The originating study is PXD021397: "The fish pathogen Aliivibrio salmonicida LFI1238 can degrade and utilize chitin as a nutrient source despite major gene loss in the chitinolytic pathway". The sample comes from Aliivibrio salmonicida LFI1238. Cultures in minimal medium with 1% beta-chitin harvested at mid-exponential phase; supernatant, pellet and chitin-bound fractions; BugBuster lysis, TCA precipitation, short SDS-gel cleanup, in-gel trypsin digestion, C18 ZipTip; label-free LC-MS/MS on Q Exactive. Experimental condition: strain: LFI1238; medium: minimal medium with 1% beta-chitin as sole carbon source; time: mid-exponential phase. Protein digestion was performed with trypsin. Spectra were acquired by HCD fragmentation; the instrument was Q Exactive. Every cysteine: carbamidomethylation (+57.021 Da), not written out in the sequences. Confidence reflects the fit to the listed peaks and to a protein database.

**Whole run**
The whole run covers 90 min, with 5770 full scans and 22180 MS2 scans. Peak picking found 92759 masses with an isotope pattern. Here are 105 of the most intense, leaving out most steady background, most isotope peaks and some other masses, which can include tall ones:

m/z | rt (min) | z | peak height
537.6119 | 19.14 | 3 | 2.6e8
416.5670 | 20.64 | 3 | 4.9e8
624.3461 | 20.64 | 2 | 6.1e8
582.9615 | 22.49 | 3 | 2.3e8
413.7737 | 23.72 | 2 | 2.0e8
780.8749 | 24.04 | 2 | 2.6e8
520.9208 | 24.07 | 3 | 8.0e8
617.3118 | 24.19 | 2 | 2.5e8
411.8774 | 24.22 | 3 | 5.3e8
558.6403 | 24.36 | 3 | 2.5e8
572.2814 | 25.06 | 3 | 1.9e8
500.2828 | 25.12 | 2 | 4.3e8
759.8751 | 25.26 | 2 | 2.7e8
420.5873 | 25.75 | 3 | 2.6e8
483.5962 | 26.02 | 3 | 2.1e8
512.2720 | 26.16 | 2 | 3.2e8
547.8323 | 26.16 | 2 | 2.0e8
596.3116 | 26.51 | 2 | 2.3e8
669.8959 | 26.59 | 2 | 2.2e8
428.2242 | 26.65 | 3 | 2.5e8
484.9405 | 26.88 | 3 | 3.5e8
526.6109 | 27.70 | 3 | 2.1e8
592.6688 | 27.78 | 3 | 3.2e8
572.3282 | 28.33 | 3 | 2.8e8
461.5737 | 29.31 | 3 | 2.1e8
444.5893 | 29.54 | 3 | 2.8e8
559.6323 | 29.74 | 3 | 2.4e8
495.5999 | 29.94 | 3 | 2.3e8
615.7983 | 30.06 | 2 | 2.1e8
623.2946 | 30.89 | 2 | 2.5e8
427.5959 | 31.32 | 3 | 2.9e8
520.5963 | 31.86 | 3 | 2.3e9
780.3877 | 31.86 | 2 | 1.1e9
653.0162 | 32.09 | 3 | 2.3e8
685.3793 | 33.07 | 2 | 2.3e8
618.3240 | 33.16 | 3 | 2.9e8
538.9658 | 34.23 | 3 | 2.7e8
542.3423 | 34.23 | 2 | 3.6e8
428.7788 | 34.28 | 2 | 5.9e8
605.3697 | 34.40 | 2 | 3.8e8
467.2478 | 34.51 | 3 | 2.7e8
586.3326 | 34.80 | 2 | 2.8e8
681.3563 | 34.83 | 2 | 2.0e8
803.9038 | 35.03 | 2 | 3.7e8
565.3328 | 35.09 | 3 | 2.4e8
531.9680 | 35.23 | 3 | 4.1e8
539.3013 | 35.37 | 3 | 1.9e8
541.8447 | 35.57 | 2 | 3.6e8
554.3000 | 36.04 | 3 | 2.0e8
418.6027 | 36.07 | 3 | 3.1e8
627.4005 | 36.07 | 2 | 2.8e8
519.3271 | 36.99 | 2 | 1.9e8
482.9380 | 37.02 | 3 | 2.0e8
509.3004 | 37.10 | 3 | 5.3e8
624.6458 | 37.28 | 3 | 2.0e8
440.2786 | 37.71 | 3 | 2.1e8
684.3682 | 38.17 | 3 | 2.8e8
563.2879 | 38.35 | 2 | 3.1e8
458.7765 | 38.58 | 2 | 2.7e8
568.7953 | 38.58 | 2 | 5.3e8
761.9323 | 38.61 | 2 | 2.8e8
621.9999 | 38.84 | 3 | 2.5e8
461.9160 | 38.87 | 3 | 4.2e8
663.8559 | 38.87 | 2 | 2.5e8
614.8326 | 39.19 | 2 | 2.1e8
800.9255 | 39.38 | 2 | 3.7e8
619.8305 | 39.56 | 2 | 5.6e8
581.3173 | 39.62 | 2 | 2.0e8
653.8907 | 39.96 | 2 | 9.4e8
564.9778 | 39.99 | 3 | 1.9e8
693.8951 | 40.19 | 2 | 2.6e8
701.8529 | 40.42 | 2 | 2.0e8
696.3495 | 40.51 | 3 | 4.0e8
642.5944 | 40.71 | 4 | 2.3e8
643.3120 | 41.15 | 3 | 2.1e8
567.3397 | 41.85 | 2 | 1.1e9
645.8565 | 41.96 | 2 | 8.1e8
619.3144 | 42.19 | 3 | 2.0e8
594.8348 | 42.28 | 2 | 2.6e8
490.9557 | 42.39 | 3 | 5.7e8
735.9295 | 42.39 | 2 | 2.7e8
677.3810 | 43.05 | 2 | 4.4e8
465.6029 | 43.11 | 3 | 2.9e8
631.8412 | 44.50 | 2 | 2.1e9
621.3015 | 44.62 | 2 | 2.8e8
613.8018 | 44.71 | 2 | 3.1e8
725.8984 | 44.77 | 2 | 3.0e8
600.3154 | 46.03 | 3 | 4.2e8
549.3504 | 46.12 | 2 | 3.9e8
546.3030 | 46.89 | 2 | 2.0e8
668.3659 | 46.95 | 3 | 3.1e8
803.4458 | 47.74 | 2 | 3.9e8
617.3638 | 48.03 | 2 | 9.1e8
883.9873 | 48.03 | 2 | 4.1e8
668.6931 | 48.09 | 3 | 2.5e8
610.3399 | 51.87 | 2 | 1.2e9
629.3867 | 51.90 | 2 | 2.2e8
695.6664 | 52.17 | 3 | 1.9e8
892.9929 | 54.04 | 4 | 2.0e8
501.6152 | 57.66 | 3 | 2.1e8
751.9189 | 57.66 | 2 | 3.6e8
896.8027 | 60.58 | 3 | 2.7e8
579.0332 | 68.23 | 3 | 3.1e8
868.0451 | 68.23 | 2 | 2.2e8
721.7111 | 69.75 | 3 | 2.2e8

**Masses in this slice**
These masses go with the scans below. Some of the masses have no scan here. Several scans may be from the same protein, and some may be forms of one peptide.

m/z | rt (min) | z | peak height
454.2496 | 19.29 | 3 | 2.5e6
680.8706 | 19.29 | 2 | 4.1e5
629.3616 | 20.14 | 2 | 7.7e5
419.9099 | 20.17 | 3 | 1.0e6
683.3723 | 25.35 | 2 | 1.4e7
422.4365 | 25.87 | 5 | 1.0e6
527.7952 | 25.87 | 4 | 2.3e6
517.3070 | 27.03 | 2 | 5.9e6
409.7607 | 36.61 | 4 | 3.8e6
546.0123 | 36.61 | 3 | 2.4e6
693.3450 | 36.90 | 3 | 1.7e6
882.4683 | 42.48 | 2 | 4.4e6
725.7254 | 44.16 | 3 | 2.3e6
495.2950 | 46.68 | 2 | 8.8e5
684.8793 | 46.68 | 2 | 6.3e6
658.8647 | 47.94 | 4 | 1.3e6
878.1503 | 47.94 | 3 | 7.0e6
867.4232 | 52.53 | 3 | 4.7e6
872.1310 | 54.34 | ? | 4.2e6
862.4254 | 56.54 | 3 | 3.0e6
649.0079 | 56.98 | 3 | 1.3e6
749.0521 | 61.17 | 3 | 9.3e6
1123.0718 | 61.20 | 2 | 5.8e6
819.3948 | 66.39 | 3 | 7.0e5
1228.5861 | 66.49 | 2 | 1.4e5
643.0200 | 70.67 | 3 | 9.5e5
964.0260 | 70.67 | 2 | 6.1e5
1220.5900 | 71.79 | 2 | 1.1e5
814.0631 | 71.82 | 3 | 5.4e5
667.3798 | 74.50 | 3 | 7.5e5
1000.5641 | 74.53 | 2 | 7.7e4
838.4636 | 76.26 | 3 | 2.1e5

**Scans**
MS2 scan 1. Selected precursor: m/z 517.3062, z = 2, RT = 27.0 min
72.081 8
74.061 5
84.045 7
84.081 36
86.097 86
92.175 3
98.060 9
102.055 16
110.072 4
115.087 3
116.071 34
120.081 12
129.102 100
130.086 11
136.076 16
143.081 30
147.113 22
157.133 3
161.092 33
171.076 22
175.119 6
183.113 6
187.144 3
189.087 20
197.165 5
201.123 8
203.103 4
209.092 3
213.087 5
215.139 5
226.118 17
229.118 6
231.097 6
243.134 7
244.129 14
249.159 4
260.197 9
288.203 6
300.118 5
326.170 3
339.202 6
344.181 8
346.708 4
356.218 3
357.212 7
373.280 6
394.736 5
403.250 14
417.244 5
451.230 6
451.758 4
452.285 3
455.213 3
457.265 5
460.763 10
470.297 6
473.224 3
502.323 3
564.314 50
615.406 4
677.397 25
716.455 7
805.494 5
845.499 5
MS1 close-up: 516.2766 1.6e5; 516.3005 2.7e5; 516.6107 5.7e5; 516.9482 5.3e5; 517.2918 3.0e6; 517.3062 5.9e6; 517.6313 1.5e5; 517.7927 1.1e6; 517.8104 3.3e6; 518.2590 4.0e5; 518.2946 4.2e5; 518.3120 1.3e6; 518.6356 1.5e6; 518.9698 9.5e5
Call: LDKIFERL
Certainty: near certain
Source protein: Chemotaxis protein CheY-3 (cheY, B6EJB9)
Marked peaks: 84.05 immonium E-H2O, 84.08 immonium K-NH3, 86.10 immonium L/I, 102.06 immonium E, 120.08 immonium F, 201.12 a(2), 229.12 b(2), 288.20 y(2), 339.20 y(5)(2+), 357.21 b(3), 394.74 y(6)-NH3(2+), 403.25 y(6)(2+), 417.24 y(3), 451.76 b(7)(2+), 452.29 b(4)-H2O, 460.76 y(7)(2+), 470.30 b(4), 564.31 y(4), 677.40 y(5), 805.49 y(6)
Likely also present: STETLELIK [z=2] - 147.11 y(1), 189.09 b(2), 260.20 y(2), 373.28 y(3), 502.32 y(4), 615.41 y(5), 716.46 y(6), 845.50 y(7)

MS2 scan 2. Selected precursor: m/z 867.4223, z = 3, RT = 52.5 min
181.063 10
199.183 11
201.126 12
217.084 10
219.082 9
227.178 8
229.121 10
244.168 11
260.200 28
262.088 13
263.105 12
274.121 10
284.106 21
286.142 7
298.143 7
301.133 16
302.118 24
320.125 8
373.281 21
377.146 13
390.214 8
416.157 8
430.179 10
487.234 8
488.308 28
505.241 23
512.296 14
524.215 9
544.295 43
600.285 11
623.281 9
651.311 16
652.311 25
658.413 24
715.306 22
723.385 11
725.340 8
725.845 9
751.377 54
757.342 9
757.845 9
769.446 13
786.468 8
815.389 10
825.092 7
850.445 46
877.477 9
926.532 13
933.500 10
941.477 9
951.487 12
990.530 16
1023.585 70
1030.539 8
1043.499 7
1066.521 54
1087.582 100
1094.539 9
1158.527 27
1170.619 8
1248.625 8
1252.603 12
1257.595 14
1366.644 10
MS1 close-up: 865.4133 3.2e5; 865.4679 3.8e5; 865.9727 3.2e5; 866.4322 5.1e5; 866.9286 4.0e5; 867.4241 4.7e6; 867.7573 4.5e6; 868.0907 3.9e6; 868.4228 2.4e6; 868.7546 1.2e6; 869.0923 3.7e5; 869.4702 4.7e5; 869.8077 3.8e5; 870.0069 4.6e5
Call: KGGFDFVVTDWNM(+15.99)PGM(+15.99)QGIDLLK
Certainty: near certain
Source protein: Chemotaxis protein CheY-3 (cheY, B6EJB9)
Marked peaks: 229.12 internal ID, 260.20 y(2), 286.14 internal GID, 301.13 internal WN, 302.12 internal M(+15.99)PG, 320.13 internal GFD, 373.28 y(3), 377.15 internal GGFD, 390.21 b(4), 416.16 internal DWN, 430.18 internal PGM(+15.99)Q, 487.23 b(5)-H2O, 488.31 y(4), 505.24 b(5), 512.30 y(10)-CH4SO(2+), 544.30 y(10)(2+), 600.29 internal PGM(+15.99)QGI, 652.31 b(6), 658.41 y(6), 723.39 a(7), 751.38 b(7), 757.34 b(13)(2+), 757.85 b(13)(2+) iso1, 769.45 y(7)-NH3, 786.47 y(7), 850.45 b(8), 926.53 y(9)-CH4SO, 933.50 y(8), 951.49 b(9), 990.53 y(9), 1023.59 y(10)-CH4SO, 1066.52 b(10), 1087.58 y(10), 1170.62 y(11)-CH4SO, 1252.60 b(11), 1366.64 b(12)
Likely also present: DTVRDDLLDDVYSSTDLSLSM(+15.99)PK [z=3] - 815.39 b(7), 1043.50 b(9), 1094.54 y(10), 1158.53 b(10), 1257.60 b(11)

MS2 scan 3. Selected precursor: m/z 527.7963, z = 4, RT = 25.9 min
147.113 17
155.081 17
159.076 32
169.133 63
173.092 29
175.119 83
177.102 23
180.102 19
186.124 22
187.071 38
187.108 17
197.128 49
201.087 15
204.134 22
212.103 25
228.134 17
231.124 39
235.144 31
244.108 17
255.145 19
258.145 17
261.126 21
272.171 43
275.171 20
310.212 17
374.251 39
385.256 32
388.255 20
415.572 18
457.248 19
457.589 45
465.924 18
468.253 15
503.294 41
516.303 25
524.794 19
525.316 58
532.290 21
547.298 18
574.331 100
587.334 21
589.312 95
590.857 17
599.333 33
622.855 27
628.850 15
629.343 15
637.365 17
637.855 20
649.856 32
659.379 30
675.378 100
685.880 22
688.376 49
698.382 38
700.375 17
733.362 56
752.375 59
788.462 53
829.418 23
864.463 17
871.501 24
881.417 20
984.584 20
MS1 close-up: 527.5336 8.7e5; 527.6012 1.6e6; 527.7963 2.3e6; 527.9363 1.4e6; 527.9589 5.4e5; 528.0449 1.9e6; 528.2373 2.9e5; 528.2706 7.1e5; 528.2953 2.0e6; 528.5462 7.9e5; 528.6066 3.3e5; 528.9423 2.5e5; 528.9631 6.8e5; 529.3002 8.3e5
Call: ADGELKHLPVLM(+15.99)ITAEAKR
Certainty: near certain
Source protein: Chemotaxis protein CheY-3 (cheY, B6EJB9)
Marked peaks: 159.08 a(2), 175.12 y(1), 187.07 b(2), 310.21 internal LPV, 374.25 y(3), 415.57 y(11)(3+), 457.25 internal PVLM(+15.99), 468.25 y(8)(2+), 503.29 y(4), 524.79 y(9)(2+), 574.33 y(5), 587.33 b(11)(2+), 590.86 y(11)-CH4SO(2+), 622.86 y(11)(2+), 675.38 y(6), 733.36 b(7)-H2O, 788.46 y(7), 864.46 b(8), 871.50 y(8)-CH4SO, 984.58 y(9)-CH4SO

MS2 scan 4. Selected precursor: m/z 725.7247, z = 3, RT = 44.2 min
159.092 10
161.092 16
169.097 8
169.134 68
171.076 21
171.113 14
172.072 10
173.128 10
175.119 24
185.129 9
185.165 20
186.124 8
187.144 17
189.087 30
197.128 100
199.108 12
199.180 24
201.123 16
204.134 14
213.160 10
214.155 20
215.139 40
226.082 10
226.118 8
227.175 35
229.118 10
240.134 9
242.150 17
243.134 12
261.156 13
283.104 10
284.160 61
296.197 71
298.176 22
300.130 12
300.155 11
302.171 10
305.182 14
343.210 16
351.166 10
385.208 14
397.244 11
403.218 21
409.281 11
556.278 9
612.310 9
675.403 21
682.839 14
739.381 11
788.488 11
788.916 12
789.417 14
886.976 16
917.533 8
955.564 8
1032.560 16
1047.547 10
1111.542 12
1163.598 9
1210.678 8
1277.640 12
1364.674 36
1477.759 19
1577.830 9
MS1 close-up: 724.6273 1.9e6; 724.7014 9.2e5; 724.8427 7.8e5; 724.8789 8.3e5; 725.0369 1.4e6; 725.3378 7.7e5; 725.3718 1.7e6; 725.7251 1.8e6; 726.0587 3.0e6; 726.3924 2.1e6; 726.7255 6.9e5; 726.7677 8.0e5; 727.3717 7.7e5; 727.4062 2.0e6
Call: no peptide assigned

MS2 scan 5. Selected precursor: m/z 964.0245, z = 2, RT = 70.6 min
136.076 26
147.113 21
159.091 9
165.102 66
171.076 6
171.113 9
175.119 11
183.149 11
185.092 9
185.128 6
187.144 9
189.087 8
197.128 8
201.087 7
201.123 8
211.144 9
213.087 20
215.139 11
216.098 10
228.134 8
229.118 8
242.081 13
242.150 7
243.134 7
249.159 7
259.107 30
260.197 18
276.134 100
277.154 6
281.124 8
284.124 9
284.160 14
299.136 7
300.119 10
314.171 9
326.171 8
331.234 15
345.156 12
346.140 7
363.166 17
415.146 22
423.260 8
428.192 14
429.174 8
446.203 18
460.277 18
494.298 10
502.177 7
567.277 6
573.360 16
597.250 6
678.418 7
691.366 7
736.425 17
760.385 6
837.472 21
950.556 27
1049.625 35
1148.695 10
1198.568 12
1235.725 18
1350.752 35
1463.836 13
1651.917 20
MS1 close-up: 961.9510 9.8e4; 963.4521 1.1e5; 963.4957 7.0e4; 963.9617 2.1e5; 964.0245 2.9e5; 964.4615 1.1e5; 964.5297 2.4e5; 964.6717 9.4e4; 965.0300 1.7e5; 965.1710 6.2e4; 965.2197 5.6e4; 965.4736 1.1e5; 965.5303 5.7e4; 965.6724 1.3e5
Call: FQSTIDSVVLTYLEALK
Certainty: near certain
Source protein: D-2-hydroxyglutarate dehydrogenase (VSAL_I2062, B6EHT4)
Marked peaks: 136.08 immonium Y, 147.11 y(1), 171.08 internal ST-H2O, 185.13 internal AL, 187.14 internal TI-CO, 189.09 internal ST, 197.13 internal TI-H2O, 201.09 internal EA, 201.12 internal ID-CO, 215.14 internal TI, 216.10 internal QS, 229.12 internal ID, 243.13 internal LE, 249.16 internal YL-CO, 259.11 b(2)-NH3, 260.20 y(2), 276.13 b(2), 277.15 internal YL, 314.17 internal LEA, 331.23 y(3), 345.16 b(3)-H2O, 346.14 b(3)-NH3, 363.17 b(3), 446.20 b(4)-H2O, 460.28 y(4), 573.36 y(5), 736.43 y(6), 837.47 y(7), 950.56 y(8), 1049.63 y(9), 1148.70 y(10), 1235.73 y(11), 1350.75 y(12), 1463.84 y(13), 1651.92 y(15)

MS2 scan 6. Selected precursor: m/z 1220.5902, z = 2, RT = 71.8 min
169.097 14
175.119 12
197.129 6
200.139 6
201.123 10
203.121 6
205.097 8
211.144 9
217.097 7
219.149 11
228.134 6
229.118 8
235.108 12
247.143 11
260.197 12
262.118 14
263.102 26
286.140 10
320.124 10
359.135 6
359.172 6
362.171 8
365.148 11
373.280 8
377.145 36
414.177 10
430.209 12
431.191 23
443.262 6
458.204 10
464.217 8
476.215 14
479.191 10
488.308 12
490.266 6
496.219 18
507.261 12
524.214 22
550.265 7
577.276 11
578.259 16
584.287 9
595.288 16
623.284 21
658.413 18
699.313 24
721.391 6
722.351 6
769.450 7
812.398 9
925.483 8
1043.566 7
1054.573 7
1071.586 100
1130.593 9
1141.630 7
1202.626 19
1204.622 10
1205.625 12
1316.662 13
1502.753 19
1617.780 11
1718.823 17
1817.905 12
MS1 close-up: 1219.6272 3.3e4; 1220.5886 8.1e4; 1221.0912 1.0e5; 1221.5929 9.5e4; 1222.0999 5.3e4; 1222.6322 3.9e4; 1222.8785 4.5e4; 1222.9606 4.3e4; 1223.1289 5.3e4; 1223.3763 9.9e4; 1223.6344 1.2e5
Against scan 2, the neutral mass is about 160.08 Da lighter. Shared peaks include scan 2's y(2), y(3), y(4) and y(6).
Call: GGFDFVVTDWNMPGMQGIDLLK
Certainty: near certain
Source protein: Chemotaxis protein CheY-3 (cheY, B6EJB9)
Marked peaks: 201.12 internal VT, 205.10 internal GF, 219.15 internal FV-CO, 229.12 internal ID, 235.11 internal FD-CO, 247.14 internal FV, 260.20 y(2), 262.12 b(3), 263.10 internal FD, 286.14 internal GID, 320.12 internal GFD, 359.14 b(4)-H2O, 362.17 internal DFV, 373.28 y(3), 377.15 b(4), 430.21 internal MQGI, 488.31 y(4), 496.22 a(5), 524.21 b(5), 584.29 internal PGMQGI, 595.29 a(6), 623.28 b(6), 658.41 y(6), 722.35 b(7), 769.45 y(7)-NH3, 1071.59 y(10), 1202.63 y(11), 1316.66 y(12), 1502.75 y(13), 1617.78 y(14), 1718.82 y(15), 1817.91 y(16)

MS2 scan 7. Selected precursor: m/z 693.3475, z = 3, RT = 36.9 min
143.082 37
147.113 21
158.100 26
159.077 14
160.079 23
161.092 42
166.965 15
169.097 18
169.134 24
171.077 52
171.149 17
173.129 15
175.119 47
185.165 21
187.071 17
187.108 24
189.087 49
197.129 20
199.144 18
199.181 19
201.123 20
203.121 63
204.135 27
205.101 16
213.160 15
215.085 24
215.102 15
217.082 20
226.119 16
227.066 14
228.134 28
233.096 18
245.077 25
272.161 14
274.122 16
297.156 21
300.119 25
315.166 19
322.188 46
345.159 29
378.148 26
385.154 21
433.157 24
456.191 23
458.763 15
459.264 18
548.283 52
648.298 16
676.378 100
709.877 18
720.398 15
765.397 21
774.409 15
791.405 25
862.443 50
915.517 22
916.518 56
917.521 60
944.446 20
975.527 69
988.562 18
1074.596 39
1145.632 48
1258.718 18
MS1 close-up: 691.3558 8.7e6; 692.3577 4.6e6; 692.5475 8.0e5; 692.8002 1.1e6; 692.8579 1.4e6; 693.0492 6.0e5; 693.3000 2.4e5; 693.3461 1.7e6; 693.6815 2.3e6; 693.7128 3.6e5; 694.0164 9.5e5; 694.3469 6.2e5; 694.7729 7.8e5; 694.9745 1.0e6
Call: STEDVQCLAVLADKPEFR
Certainty: near certain
Source protein: D-2-hydroxyglutarate dehydrogenase (VSAL_I2062, B6EHT4)
Marked peaks: 159.08 internal AD-CO, 161.09 a(2), 171.08 b(2)-H2O, 175.12 y(1), 185.17 internal VL-CO, 187.07 internal AD, 187.11 internal DV-CO, 189.09 b(2), 213.16 internal VL, 215.10 internal DV, 217.08 internal ED-CO, 226.12 y(3)(2+), 227.07 internal ED-H2O, 228.13 internal VQ, 245.08 internal ED, 274.12 internal CL, 300.12 b(3)-H2O, 315.17 internal ADK, 322.19 y(2), 345.16 internal CLA, 433.16 b(4), 548.28 y(4), 676.38 y(5), 709.88 y(12)(2+), 765.40 y(13)-NH3(2+), 791.41 y(6), 862.44 y(7), 975.53 y(8), 1074.60 y(9), 1145.63 y(10), 1258.72 y(11)

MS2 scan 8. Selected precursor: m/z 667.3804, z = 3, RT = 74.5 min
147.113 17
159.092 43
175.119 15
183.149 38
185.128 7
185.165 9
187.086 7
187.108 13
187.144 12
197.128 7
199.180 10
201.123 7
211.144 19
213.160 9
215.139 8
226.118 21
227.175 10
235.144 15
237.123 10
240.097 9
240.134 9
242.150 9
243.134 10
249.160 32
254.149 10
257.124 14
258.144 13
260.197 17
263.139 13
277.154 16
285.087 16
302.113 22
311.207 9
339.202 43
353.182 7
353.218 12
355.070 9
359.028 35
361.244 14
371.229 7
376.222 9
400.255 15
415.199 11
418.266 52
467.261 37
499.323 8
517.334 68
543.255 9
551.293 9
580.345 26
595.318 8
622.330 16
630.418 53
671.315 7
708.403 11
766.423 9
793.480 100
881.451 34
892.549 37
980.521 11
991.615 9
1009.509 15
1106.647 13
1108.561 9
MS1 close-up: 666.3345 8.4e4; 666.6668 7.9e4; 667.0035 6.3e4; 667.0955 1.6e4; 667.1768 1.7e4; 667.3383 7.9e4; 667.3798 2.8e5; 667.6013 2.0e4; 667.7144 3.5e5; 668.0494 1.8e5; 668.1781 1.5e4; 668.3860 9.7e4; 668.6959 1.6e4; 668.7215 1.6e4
Call: GAPIQQLWDVVYIVGTLK
Certainty: near certain
Source protein: Exported protein (VSAL_I0425, B6ELP7)
Marked peaks: 147.11 y(1), 159.09 immonium W, 183.15 internal PI-CO, 185.17 internal IV-CO, 187.14 internal TL-CO, 197.13 internal TL-H2O, 201.12 y(4)-NH3(2+), 211.14 internal PI, 213.16 internal IV, 215.14 internal TL, 226.12 b(3), 235.14 internal VY-CO, 240.13 internal VGT-H2O, 242.15 internal IQ, 249.16 internal YI-CO, 257.12 internal QQ, 258.14 internal VGT, 260.20 y(2), 263.14 internal VY, 277.15 internal YI, 302.11 internal WD, 311.21 a(4), 339.20 b(4), 361.24 y(3), 371.23 internal IVGT, 376.22 internal VYI, 400.26 y(4)-H2O, 415.20 internal LWD, 418.27 y(4), 467.26 b(5), 499.32 y(5)-H2O, 517.33 y(5), 543.26 internal QLWD, 580.35 internal PIQQL, 595.32 b(6), 630.42 y(6), 708.40 b(7), 766.42 internal PIQQLW, 793.48 y(7), 892.55 y(8), 991.62 y(9), 1009.51 b(9), 1106.65 y(10)

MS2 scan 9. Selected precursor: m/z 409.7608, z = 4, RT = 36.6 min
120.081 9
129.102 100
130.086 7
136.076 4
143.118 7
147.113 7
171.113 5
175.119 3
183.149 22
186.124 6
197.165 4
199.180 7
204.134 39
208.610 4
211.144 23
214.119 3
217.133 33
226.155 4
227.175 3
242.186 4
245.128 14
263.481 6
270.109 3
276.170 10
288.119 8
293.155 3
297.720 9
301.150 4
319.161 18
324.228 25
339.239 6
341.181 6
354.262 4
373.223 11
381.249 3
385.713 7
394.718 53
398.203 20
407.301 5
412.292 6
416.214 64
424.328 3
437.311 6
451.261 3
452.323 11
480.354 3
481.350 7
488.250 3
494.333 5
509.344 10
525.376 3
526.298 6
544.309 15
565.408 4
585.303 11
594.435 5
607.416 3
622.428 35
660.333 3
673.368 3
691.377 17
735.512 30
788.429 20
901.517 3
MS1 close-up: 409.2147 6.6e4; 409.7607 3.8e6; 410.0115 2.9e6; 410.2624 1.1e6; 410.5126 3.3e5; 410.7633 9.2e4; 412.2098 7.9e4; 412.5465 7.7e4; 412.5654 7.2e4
Call: LGLKPILLPFKPN(+0.98)GK
Certainty: near certain
Source protein: D-2-hydroxyglutarate dehydrogenase (VSAL_I2062, B6EHT4)
Marked peaks: 120.08 immonium F, 129.10 y(1)-H2O, 130.09 y(1)-NH3, 143.12 a(2), 147.11 y(1), 171.11 b(2), 183.15 internal PI-CO, 186.12 y(2)-H2O, 199.18 internal IL-CO, 204.13 y(2), 208.61 y(4)(2+), 211.14 internal PI, 217.13 internal PF-CO, 226.16 internal KP, 227.18 internal IL, 242.19 internal LK, 245.13 internal PF, 263.48 y(7)(3+), 270.11 internal PN(+0.98)G, 276.17 internal FK, 301.15 y(3)-H2O, 319.16 y(3), 324.23 internal PIL, 339.24 internal LKP, 341.18 internal KPN(+0.98), 373.22 internal PFK, 394.72 y(7)(2+), 398.20 y(4)-H2O, 412.29 b(4), 416.21 y(4), 437.31 internal PILL, 451.26 y(8)(2+), 452.32 internal LKPI, 481.35 a(5), 488.25 internal FKPN(+0.98), 509.34 b(5), 544.31 y(5), 585.30 internal PFKPN(+0.98), 594.44 a(6), 622.43 b(6), 691.38 y(6), 735.51 b(7), 788.43 y(7), 901.52 y(8)

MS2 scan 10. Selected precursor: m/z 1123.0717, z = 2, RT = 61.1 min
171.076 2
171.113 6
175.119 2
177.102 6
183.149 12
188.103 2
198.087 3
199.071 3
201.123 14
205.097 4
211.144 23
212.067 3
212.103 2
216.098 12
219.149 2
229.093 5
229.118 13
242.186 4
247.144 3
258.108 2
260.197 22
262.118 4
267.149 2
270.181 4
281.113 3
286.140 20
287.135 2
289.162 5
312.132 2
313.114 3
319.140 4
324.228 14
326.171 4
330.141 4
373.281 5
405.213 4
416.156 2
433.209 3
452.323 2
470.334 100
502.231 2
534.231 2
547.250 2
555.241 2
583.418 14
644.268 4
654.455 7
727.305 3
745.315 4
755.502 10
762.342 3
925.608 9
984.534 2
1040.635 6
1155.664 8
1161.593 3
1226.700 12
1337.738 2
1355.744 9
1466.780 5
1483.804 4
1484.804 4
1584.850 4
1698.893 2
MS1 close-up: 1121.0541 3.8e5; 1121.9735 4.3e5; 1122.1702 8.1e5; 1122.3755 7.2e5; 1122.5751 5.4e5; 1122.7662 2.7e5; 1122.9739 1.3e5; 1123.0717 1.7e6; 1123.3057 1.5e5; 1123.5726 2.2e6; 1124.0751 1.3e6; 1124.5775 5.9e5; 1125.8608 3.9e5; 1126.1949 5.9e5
Call: DLGFNNTQEADDGLTALPLLK
Certainty: near certain
Source protein: Chemotaxis protein CheY-3 (cheY, B6EJB9)
Marked peaks: 171.11 internal LG, 177.10 internal GF-CO, 183.15 internal LP-CO, 188.10 internal NT-CO, 198.09 internal NT-H2O, 201.12 a(2), 205.10 internal GF, 211.14 internal LP, 216.10 internal NT, 229.09 internal NN, 229.12 b(2), 242.19 y(2)-H2O, 258.11 internal QE, 260.20 y(2), 262.12 internal FN, 286.14 b(3), 312.13 internal NNT-H2O, 319.14 internal GFN, 324.23 internal LPL, 330.14 internal NNT, 373.28 y(3), 405.21 a(4), 433.21 b(4), 452.32 y(4)-H2O, 470.33 y(4), 547.25 b(5), 583.42 y(5), 644.27 b(6)-NH3, 654.46 y(6), 745.32 b(7)-NH3, 755.50 y(7), 762.34 b(7), 925.61 y(9), 1040.64 y(10), 1155.66 y(11), 1226.70 y(12), 1337.74 y(13)-H2O, 1355.74 y(13), 1466.78 y(14)-NH3, 1483.80 y(14), 1484.80 y(14) iso1, 1584.85 y(15), 1698.89 y(16)

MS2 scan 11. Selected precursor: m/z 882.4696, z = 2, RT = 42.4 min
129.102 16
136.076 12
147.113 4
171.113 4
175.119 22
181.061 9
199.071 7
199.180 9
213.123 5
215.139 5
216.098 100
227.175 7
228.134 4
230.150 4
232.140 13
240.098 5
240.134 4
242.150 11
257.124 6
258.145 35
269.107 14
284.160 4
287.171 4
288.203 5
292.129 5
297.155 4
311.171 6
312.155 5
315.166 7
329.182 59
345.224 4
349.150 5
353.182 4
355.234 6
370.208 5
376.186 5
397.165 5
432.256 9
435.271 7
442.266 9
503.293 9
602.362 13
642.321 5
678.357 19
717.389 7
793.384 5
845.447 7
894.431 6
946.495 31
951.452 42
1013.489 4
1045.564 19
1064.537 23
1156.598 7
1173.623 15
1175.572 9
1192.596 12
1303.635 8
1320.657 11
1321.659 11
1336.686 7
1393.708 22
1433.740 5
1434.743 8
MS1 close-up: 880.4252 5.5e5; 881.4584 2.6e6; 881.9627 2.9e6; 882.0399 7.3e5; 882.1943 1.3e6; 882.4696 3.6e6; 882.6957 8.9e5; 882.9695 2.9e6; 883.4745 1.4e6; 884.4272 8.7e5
Call: SGLIGYQVTQDVASIGR
Certainty: near certain
Source protein: D-2-hydroxyglutarate dehydrogenase (VSAL_I2062, B6EHT4)
Marked peaks: 136.08 immonium Y, 175.12 y(1), 230.15 a(3), 232.14 y(2), 240.13 b(3)-H2O, 258.15 b(3), 311.17 internal QVT-H2O, 329.18 internal QVT, 345.22 y(3), 349.15 internal GYQ, 432.26 y(4), 503.29 y(5), 602.36 y(6), 717.39 y(7), 845.45 y(8), 946.50 y(9), 1045.56 y(10), 1156.60 y(11)-NH3, 1173.62 y(11), 1336.69 y(12), 1393.71 y(13)

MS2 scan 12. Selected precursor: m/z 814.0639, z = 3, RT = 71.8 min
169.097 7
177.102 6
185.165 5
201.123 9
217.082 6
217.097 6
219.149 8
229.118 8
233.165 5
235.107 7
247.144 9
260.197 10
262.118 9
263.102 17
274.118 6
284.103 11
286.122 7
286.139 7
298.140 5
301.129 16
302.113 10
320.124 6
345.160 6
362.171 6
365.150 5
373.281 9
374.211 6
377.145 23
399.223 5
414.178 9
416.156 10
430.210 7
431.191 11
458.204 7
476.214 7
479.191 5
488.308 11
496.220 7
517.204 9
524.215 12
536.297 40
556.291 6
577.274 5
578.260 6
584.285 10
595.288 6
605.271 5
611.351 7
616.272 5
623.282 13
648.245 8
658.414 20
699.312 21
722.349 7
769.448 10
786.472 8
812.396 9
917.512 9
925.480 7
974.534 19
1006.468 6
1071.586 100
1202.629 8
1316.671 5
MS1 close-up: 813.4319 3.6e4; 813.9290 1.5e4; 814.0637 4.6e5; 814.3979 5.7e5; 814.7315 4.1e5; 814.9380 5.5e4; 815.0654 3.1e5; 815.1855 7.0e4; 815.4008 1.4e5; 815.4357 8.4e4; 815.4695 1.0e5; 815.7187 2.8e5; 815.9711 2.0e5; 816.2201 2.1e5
Same neutral mass as scan 6, at another charge and at about the same time. Recurring here: that scan's b(7), y(2), y(3), y(4), y(6), y(10), y(11) and y(12).
Call: GGFDFVVTDWNMPGMQGIDLLK
Certainty: near certain
Source protein: Chemotaxis protein CheY-3 (cheY, B6EJB9)
Marked peaks: 201.12 internal VT, 217.08 internal TD, 219.15 internal FV-CO, 229.12 internal ID, 235.11 internal FD-CO, 247.14 internal FV, 260.20 y(2), 262.12 b(3), 263.10 internal FD, 274.12 internal DW-CO, 286.12 internal MPG, 286.14 internal GID, 301.13 internal WN, 302.11 internal DW, 320.12 internal GFD, 362.17 internal DFV, 373.28 y(3), 377.15 b(4), 399.22 internal GIDL, 414.18 internal PGMQ, 416.16 internal DWN, 430.21 internal MQGI, 488.31 y(4), 496.22 a(5), 517.20 internal TDWN, 524.22 b(5), 536.30 y(10)(2+), 584.29 internal PGMQGI, 595.29 a(6), 605.27 b(6)-H2O, 623.28 b(6), 658.41 y(6), 722.35 b(7), 769.45 y(7)-NH3, 786.47 y(7), 917.51 y(8), 974.53 y(9), 1071.59 y(10), 1202.63 y(11), 1316.67 y(12)

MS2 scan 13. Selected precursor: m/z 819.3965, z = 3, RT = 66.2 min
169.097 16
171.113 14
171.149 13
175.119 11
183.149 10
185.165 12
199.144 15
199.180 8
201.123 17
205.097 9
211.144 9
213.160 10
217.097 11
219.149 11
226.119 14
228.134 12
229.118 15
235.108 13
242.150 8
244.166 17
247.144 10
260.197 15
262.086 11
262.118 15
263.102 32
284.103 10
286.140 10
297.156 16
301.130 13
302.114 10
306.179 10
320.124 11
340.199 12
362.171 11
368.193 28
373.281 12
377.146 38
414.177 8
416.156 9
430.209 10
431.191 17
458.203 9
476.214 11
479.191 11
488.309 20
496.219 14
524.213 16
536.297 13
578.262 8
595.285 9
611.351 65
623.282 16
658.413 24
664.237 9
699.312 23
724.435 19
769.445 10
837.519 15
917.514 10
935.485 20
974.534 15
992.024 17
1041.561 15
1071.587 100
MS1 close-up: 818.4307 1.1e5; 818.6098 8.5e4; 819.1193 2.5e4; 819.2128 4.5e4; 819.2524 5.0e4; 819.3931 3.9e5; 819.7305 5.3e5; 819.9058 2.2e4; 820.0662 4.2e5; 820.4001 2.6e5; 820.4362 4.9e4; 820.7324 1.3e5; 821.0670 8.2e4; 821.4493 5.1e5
Against scan 12, the neutral mass is about 16.00 Da heavier. Recurring here: that scan's y(2), y(3), y(4), y(6), y(8), y(9), y(10) and y(10)(2+).
Call: GGFDFVVTDWNM(+15.99)PGMQGIDLLK
Certainty: near certain
Source protein: Chemotaxis protein CheY-3 (cheY, B6EJB9)
Marked peaks: 260.20 y(2), 262.12 b(3), 286.14 internal GID, 320.12 internal GFD, 362.17 internal DFV, 373.28 y(3), 377.15 b(4), 416.16 internal DWN, 430.21 internal MQGI, 488.31 y(4), 496.22 a(5), 524.21 b(5), 536.30 y(10)(2+), 595.29 a(6), 623.28 b(6), 658.41 y(6), 769.45 y(7)-NH3, 917.51 y(8), 974.53 y(9), 1071.59 y(10)

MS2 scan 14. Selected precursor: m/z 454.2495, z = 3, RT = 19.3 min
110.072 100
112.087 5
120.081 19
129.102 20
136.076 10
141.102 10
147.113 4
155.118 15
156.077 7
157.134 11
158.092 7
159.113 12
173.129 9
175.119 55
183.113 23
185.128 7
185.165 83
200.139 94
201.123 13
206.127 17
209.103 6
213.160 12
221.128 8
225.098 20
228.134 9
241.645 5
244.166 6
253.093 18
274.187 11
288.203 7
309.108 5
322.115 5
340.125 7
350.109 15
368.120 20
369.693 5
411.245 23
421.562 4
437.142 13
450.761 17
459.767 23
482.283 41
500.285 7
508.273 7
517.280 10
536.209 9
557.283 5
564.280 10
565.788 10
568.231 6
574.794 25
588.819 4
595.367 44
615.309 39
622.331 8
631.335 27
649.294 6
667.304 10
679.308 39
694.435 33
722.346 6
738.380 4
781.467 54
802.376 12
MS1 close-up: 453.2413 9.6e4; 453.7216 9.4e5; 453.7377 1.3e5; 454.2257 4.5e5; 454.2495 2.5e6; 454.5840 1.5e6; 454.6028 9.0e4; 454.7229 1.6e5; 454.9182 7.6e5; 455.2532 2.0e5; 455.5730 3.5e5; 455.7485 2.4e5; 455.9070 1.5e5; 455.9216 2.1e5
Call: VLDDHSVLAHVR
Certainty: near certain
Source protein: S-adenosylmethionine:tRNA ribosyltransferase-isomerase (queA, B6EK66)
Marked peaks: 110.07 immonium H, 112.09 immonium R-NH3, 157.13 internal LA-CO, 158.09 y(1)-NH3, 175.12 y(1), 185.13 internal LA, 185.17 a(2), 206.13 y(3)(2+), 209.10 internal AH, 213.16 b(2), 225.10 internal HS, 241.65 y(4)(2+), 253.09 internal DH, 274.19 y(2), 322.12 internal DHS-H2O, 340.13 internal DHS, 368.12 internal DDH, 411.25 y(3), 450.76 y(8)-H2O(2+), 459.77 y(8)(2+), 482.28 y(4), 508.27 y(9)-H2O(2+), 517.28 y(9)(2+), 565.79 y(10)-H2O(2+), 574.79 y(10)(2+), 595.37 y(5), 622.33 y(11)-H2O(2+), 631.34 y(11)(2+), 649.29 b(6)-H2O, 667.30 b(6), 694.44 y(6), 781.47 y(7)

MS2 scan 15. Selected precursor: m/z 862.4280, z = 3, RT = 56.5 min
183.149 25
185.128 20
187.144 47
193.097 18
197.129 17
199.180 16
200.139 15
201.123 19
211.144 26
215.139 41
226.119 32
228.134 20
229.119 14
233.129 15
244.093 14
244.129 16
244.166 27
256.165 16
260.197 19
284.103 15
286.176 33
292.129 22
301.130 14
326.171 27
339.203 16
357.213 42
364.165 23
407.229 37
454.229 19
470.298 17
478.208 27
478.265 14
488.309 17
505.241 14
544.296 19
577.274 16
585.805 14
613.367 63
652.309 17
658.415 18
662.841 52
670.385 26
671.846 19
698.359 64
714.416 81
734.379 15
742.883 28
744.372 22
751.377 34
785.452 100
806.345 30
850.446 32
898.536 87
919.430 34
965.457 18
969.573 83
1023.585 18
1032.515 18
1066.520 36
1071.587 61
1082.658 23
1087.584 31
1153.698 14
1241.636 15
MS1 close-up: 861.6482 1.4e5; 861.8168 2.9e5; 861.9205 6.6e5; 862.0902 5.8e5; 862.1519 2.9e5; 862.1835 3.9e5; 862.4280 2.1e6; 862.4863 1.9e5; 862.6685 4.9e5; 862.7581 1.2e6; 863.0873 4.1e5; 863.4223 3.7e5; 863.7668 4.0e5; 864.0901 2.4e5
Call: KGGFDFVVTDWNMPGM(+15.99)QGIDLLK as its M+1 isotope
Certainty: toss-up
Runners-up: KGGFDFVVTDWNM(+15.99)PGMQGIDLLK as its M+1 isotope, toss-up
Source protein: Chemotaxis protein CheY-3 (cheY, B6EJB9)
Marked peaks, taking the likeliest candidate: 187.14 y(3)(2+), 226.12 b(3)-NH3, 260.20 y(2), 470.30 y(4)-H2O, 488.31 y(4), 505.24 b(5), 544.30 y(10)(2+), 652.31 b(6), 658.42 y(6), 751.38 b(7), 850.45 b(8), 1023.59 y(10)-CH4SO, 1066.52 b(10), 1087.58 y(10)

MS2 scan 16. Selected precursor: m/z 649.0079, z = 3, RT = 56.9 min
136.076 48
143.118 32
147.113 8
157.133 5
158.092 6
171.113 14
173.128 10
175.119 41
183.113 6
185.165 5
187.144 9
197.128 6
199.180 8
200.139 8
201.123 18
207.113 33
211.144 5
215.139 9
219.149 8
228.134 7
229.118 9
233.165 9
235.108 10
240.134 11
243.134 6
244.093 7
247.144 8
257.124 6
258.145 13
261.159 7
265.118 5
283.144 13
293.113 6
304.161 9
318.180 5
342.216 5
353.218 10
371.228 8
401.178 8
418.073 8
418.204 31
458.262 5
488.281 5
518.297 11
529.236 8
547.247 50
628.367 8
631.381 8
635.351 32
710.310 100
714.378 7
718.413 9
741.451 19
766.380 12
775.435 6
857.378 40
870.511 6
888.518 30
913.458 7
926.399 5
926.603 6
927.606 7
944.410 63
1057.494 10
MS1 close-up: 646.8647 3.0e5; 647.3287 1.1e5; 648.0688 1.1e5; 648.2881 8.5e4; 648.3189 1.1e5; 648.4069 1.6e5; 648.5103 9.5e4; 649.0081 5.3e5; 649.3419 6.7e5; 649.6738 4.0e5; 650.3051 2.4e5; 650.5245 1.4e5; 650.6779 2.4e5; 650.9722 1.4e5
Call: GLSLKELFLSFYENER
Certainty: near certain
Source protein: Uncharacterized protein (VSAL_p320_07, B6ET50)
Marked peaks: 136.08 immonium Y, 143.12 a(2), 158.09 y(1)-NH3, 171.11 b(2), 173.13 internal LS-CO, 175.12 y(1), 183.11 internal LS-H2O, 201.12 internal LS, 207.11 internal SF-CO, 215.14 internal EL-CO, 233.17 internal LF-CO, 235.11 internal SF, 240.13 b(3)-H2O, 243.13 internal EL, 244.09 internal EN, 258.15 b(3), 261.16 internal LF, 265.12 y(4)-H2O(2+), 293.11 internal YE, 304.16 y(2), 353.22 b(4)-H2O, 371.23 b(4), 401.18 y(3)-NH3, 418.20 y(3), 458.26 internal SLKE, 518.30 internal KELF, 529.24 y(4)-H2O, 547.25 y(4), 628.37 b(6), 710.31 y(5), 741.45 b(7), 857.38 y(6), 870.51 b(8)-H2O, 888.52 b(8), 926.40 y(7)-H2O, 944.41 y(7), 1057.49 y(8)

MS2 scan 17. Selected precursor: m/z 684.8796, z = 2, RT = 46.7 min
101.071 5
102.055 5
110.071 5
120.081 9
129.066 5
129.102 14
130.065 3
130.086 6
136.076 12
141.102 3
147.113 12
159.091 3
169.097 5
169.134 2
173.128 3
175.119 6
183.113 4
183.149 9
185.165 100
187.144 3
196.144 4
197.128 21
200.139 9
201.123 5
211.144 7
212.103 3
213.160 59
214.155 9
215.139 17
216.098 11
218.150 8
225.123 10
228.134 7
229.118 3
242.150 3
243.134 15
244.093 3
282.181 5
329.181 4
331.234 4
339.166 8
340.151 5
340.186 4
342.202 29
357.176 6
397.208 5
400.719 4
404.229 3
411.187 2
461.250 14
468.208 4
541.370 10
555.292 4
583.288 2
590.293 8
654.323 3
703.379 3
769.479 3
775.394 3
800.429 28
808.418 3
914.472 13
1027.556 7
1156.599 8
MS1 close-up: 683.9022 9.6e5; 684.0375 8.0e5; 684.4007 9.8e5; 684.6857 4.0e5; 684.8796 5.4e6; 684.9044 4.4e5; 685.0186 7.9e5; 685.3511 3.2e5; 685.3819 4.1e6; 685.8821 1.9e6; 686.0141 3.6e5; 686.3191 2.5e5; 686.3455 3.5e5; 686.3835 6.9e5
Call: VIEINPLEGWAK
Certainty: near certain
Source protein: D-2-hydroxyglutarate dehydrogenase (VSAL_I2062, B6EHT4)
Marked peaks: 102.06 immonium E, 129.10 y(1)-H2O, 130.09 y(1)-NH3, 147.11 y(1), 159.09 immonium W, 183.15 internal PL-CO, 185.17 a(2), 200.14 y(2)-H2O, 201.12 y(2)-NH3, 211.14 internal PL, 212.10 internal NP, 213.16 b(2), 215.14 internal IE-CO, 218.15 y(2), 225.12 internal IE-H2O, 228.13 internal IN, 243.13 internal IE, 340.19 internal PLE, 342.20 b(3), 397.21 internal PLEG, 400.72 y(7)(2+), 404.23 y(3), 461.25 y(4), 583.29 internal PLEGW, 590.29 y(5), 654.32 internal PLEGWA, 703.38 y(6), 800.43 y(7), 914.47 y(8), 1027.56 y(9), 1156.60 y(10)
Likely also present: QLDAGLIDPIALK [z=2] - 242.15 b(2), 331.23 y(3), 357.18 b(3), 541.37 y(5), 769.48 y(7)

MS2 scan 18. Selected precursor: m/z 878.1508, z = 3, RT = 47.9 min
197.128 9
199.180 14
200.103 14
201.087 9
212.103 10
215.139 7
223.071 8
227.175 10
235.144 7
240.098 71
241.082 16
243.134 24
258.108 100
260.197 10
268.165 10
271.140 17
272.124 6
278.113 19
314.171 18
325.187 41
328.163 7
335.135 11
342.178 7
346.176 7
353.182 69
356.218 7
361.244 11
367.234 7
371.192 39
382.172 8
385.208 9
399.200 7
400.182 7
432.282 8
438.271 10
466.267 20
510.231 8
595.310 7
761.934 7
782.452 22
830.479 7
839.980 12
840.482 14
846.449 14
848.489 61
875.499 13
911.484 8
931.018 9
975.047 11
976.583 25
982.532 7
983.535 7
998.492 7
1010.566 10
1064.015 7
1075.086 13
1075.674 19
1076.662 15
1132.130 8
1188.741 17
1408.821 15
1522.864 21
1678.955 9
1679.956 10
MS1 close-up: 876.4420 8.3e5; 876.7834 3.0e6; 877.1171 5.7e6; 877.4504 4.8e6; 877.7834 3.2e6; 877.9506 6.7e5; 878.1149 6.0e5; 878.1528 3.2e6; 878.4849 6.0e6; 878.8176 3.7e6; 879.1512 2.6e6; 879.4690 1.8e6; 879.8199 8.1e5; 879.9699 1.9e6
Call: EQIIEAAQAGVNGYIVKPFTAATLK
Certainty: near certain
Source protein: Chemotaxis protein CheY-3 (cheY, B6EJB9)
Marked peaks: 197.13 internal TL-H2O, 199.18 internal II-CO, 200.10 internal AQ, 201.09 internal EA, 215.14 internal TL, 227.18 internal II, 240.10 b(2)-H2O, 241.08 b(2)-NH3, 243.13 internal IE, 258.11 b(2), 260.20 y(2), 271.14 internal AAQ, 272.12 internal EAA, 314.17 internal IEA, 328.16 internal AQAG, 335.14 internal NGY, 342.18 internal AAQA, 346.18 internal PFT, 353.18 b(3)-H2O, 356.22 internal IIE, 361.24 y(3), 371.19 b(3), 385.21 internal IEAA, 400.18 internal EAAQ, 432.28 y(4), 466.27 b(4)-H2O, 595.31 b(5)-H2O, 761.93 y(14)(2+), 830.48 y(8)-H2O, 839.98 y(16)(2+), 840.48 y(16)(2+) iso1, 848.49 y(8), 875.50 y(17)(2+), 931.02 y(18)-NH3(2+), 975.05 y(19)(2+), 976.58 y(9), 1010.57 y(20)(2+), 1075.09 y(21)(2+), 1188.74 y(11), 1408.82 y(13), 1522.86 y(14), 1678.96 y(16), 1679.96 y(16) iso1

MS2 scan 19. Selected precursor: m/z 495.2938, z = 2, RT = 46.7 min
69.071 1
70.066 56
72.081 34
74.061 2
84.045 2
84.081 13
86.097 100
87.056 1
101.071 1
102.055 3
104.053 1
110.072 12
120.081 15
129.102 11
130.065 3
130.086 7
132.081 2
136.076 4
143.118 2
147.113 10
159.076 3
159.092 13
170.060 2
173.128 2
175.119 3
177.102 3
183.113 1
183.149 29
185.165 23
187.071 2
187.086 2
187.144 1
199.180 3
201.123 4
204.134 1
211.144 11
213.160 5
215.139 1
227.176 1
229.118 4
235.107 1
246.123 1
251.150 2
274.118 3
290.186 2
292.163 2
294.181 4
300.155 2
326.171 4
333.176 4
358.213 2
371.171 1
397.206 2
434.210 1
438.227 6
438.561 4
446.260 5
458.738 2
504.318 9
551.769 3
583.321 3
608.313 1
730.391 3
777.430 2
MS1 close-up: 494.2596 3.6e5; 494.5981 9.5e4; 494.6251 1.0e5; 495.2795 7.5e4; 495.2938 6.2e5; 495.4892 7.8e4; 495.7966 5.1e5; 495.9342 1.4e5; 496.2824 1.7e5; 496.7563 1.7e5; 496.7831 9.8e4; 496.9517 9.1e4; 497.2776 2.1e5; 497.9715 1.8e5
Call: VLSWPLFK
Certainty: near certain
Source protein: Bifunctional aspartokinase/homoserine dehydrogenase (metL, B6EMM8)
Marked peaks: 70.07 immonium P, 72.08 immonium V, 84.08 immonium K-NH3, 86.10 immonium L/I, 120.08 immonium F, 129.10 y(1)-H2O, 130.09 y(1)-NH3, 147.11 y(1), 159.09 immonium W, 173.13 internal LS-CO, 183.11 internal LS-H2O, 183.15 internal PL-CO, 185.17 a(2), 201.12 internal LS, 211.14 internal PL, 213.16 b(2), 246.12 internal SW-CO, 274.12 internal SW, 294.18 y(2), 358.21 internal PLF, 371.17 internal SWP, 504.32 y(4), 583.32 b(5), 777.43 y(6)

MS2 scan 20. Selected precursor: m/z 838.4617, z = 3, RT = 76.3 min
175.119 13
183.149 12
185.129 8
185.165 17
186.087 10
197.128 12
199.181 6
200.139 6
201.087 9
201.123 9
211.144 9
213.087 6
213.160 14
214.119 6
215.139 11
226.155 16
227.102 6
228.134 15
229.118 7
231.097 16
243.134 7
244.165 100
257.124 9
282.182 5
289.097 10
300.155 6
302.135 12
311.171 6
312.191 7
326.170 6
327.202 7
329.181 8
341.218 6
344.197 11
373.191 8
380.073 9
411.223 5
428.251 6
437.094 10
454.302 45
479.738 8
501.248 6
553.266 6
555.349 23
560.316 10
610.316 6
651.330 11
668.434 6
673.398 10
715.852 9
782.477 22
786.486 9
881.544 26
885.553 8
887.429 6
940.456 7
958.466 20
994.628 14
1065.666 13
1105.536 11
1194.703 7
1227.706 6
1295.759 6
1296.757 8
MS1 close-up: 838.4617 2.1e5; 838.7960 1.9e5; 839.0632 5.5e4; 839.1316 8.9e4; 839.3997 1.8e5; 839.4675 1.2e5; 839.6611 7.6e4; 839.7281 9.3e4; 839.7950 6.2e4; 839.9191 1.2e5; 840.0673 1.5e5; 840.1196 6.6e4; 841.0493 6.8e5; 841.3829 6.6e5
Call: VLCGAEGSLAFLTEAIVNITPIPK
Certainty: near certain
Source protein: D-2-hydroxyglutarate dehydrogenase (VSAL_I2062, B6EHT4)
Marked peaks: 183.15 internal PI-CO, 185.13 internal LA, 185.17 a(2), 197.13 internal LT-H2O, 200.14 internal NI-CO, 201.09 internal AE, 201.12 internal SL, 211.14 internal PI, 213.09 internal TE-H2O, 213.16 b(2), 214.12 internal VN, 215.14 internal LT, 226.16 y(2)-H2O, 228.13 internal NI, 231.10 internal TE, 244.17 y(2), 289.10 internal CGA, 302.14 internal TEA, 311.17 internal NIT-H2O, 312.19 internal ITP, 327.20 internal IVN, 329.18 internal NIT, 373.19 b(3), 428.25 internal VNIT, 454.30 y(4), 501.25 b(5), 555.35 y(5), 668.43 y(6), 782.48 y(7), 881.54 y(8), 887.43 b(9), 940.46 b(10)-H2O, 958.47 b(10), 994.63 y(9), 1065.67 y(10), 1105.54 b(11), 1194.70 y(11), 1295.76 y(12), 1296.76 y(12) iso1

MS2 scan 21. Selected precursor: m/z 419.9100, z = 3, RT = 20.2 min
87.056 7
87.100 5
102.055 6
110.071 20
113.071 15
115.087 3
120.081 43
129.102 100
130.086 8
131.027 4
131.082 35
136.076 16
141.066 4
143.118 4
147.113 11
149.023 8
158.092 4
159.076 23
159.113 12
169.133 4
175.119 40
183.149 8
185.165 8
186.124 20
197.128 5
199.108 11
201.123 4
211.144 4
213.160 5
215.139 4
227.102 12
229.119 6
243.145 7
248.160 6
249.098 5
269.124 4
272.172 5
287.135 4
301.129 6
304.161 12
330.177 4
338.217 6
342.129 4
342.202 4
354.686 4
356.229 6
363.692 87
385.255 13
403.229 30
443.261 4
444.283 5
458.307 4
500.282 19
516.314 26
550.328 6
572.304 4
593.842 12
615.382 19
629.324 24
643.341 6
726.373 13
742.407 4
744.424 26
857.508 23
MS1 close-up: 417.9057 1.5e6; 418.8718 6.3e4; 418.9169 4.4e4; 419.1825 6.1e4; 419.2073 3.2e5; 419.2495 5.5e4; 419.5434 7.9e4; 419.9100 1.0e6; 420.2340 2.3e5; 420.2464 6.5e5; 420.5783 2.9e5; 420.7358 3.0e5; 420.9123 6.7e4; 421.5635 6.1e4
Call: ASGGKLEVLVER
Certainty: near certain
Source protein: S-adenosylmethionine:tRNA ribosyltransferase-isomerase (queA, B6EK66)
Marked peaks: 102.06 immonium E, 131.08 a(2), 141.07 b(2)-H2O, 158.09 y(1)-NH3, 159.08 b(2), 175.12 y(1), 243.15 internal GGK, 287.14 y(2)-NH3, 304.16 y(2), 330.18 internal SGGK, 342.20 internal LEV, 356.23 internal GGKL, 403.23 y(3), 516.31 y(4), 550.33 y(10)(2+), 593.84 y(11)(2+), 615.38 y(5), 643.34 b(7), 742.41 b(8), 744.42 y(6), 857.51 y(7)

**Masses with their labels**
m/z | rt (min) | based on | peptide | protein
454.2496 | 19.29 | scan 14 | VLDDHSVLAHVR | queA
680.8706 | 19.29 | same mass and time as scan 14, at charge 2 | VLDDHSVLAHVR | queA
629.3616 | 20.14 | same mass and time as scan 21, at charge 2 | ASGGKLEVLVER | queA
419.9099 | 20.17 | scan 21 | ASGGKLEVLVER | queA
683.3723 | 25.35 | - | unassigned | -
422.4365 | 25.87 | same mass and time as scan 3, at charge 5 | ADGELKHLPVLM(+15.99)ITAEAKR | cheY
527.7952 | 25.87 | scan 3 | ADGELKHLPVLM(+15.99)ITAEAKR | cheY
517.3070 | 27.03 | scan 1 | LDKIFERL | cheY
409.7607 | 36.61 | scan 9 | LGLKPILLPFKPN(+0.98)GK | D-2-hydroxyglutarate dehydrogenase (B6EHT4)
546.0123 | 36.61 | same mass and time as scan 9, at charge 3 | LGLKPILLPFKPN(+0.98)GK | D-2-hydroxyglutarate dehydrogenase (B6EHT4)
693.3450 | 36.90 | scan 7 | STEDVQCLAVLADKPEFR | D-2-hydroxyglutarate dehydrogenase (B6EHT4)
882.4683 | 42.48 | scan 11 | SGLIGYQVTQDVASIGR | D-2-hydroxyglutarate dehydrogenase (B6EHT4)
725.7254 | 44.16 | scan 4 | unassigned | -
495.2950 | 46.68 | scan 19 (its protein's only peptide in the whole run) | VLSWPLFK | metL (rests on one peptide)
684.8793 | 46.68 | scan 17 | VIEINPLEGWAK | D-2-hydroxyglutarate dehydrogenase (B6EHT4)
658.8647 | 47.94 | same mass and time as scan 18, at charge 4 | EQIIEAAQAGVNGYIVKPFTAATLK | cheY
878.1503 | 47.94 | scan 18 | EQIIEAAQAGVNGYIVKPFTAATLK | cheY
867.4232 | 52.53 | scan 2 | KGGFDFVVTDWNM(+15.99)PGM(+15.99)QGIDLLK | cheY
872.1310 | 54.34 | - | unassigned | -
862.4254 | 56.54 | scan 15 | KGGFDFVVTDWNMPGM(+15.99)QGIDLLK as its M+1 isotope (site uncertain) | cheY
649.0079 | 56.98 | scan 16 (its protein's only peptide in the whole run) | GLSLKELFLSFYENER | Uncharacterized protein (B6ET50) (rests on one peptide)
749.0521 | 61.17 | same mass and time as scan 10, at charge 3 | DLGFNNTQEADDGLTALPLLK | cheY
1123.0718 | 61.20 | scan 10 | DLGFNNTQEADDGLTALPLLK | cheY
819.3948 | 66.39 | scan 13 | GGFDFVVTDWNM(+15.99)PGMQGIDLLK | cheY
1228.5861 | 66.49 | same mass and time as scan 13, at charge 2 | GGFDFVVTDWNM(+15.99)PGMQGIDLLK | cheY
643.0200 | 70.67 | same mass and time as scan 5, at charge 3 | FQSTIDSVVLTYLEALK | D-2-hydroxyglutarate dehydrogenase (B6EHT4)
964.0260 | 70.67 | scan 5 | FQSTIDSVVLTYLEALK | D-2-hydroxyglutarate dehydrogenase (B6EHT4)
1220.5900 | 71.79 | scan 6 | GGFDFVVTDWNMPGMQGIDLLK | cheY
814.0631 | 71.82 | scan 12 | GGFDFVVTDWNMPGMQGIDLLK | cheY
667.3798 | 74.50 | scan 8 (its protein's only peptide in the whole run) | GAPIQQLWDVVYIVGTLK | Exported protein (B6ELP7) (rests on one peptide)
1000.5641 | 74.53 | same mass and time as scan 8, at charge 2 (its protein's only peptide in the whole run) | GAPIQQLWDVVYIVGTLK | Exported protein (B6ELP7) (rests on one peptide)
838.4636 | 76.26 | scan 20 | VLCGAEGSLAFLTEAIVNITPIPK | D-2-hydroxyglutarate dehydrogenase (B6EHT4)

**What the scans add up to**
- Scans 1, 2, 3, 6, 10, 12, 13, 15 and 18: 6 peptides of Chemotaxis protein CheY-3 (cheY, B6EJB9). These scans cover residues 22-65, 69-112 and 115-122 of its 122 residues.
- Scans 5, 7, 9, 11, 17 and 20: 6 peptides of D-2-hydroxyglutarate dehydrogenase (VSAL_I2062, B6EHT4). These scans cover residues 7-23, 60-77, 110-121, 253-276, 374-390 and 807-821 of its 1010 residues.
- Scans 14 and 21: 2 peptides of S-adenosylmethionine:tRNA ribosyltransferase-isomerase (queA, B6EK66). These scans cover residues 73-96 of its 350 residues.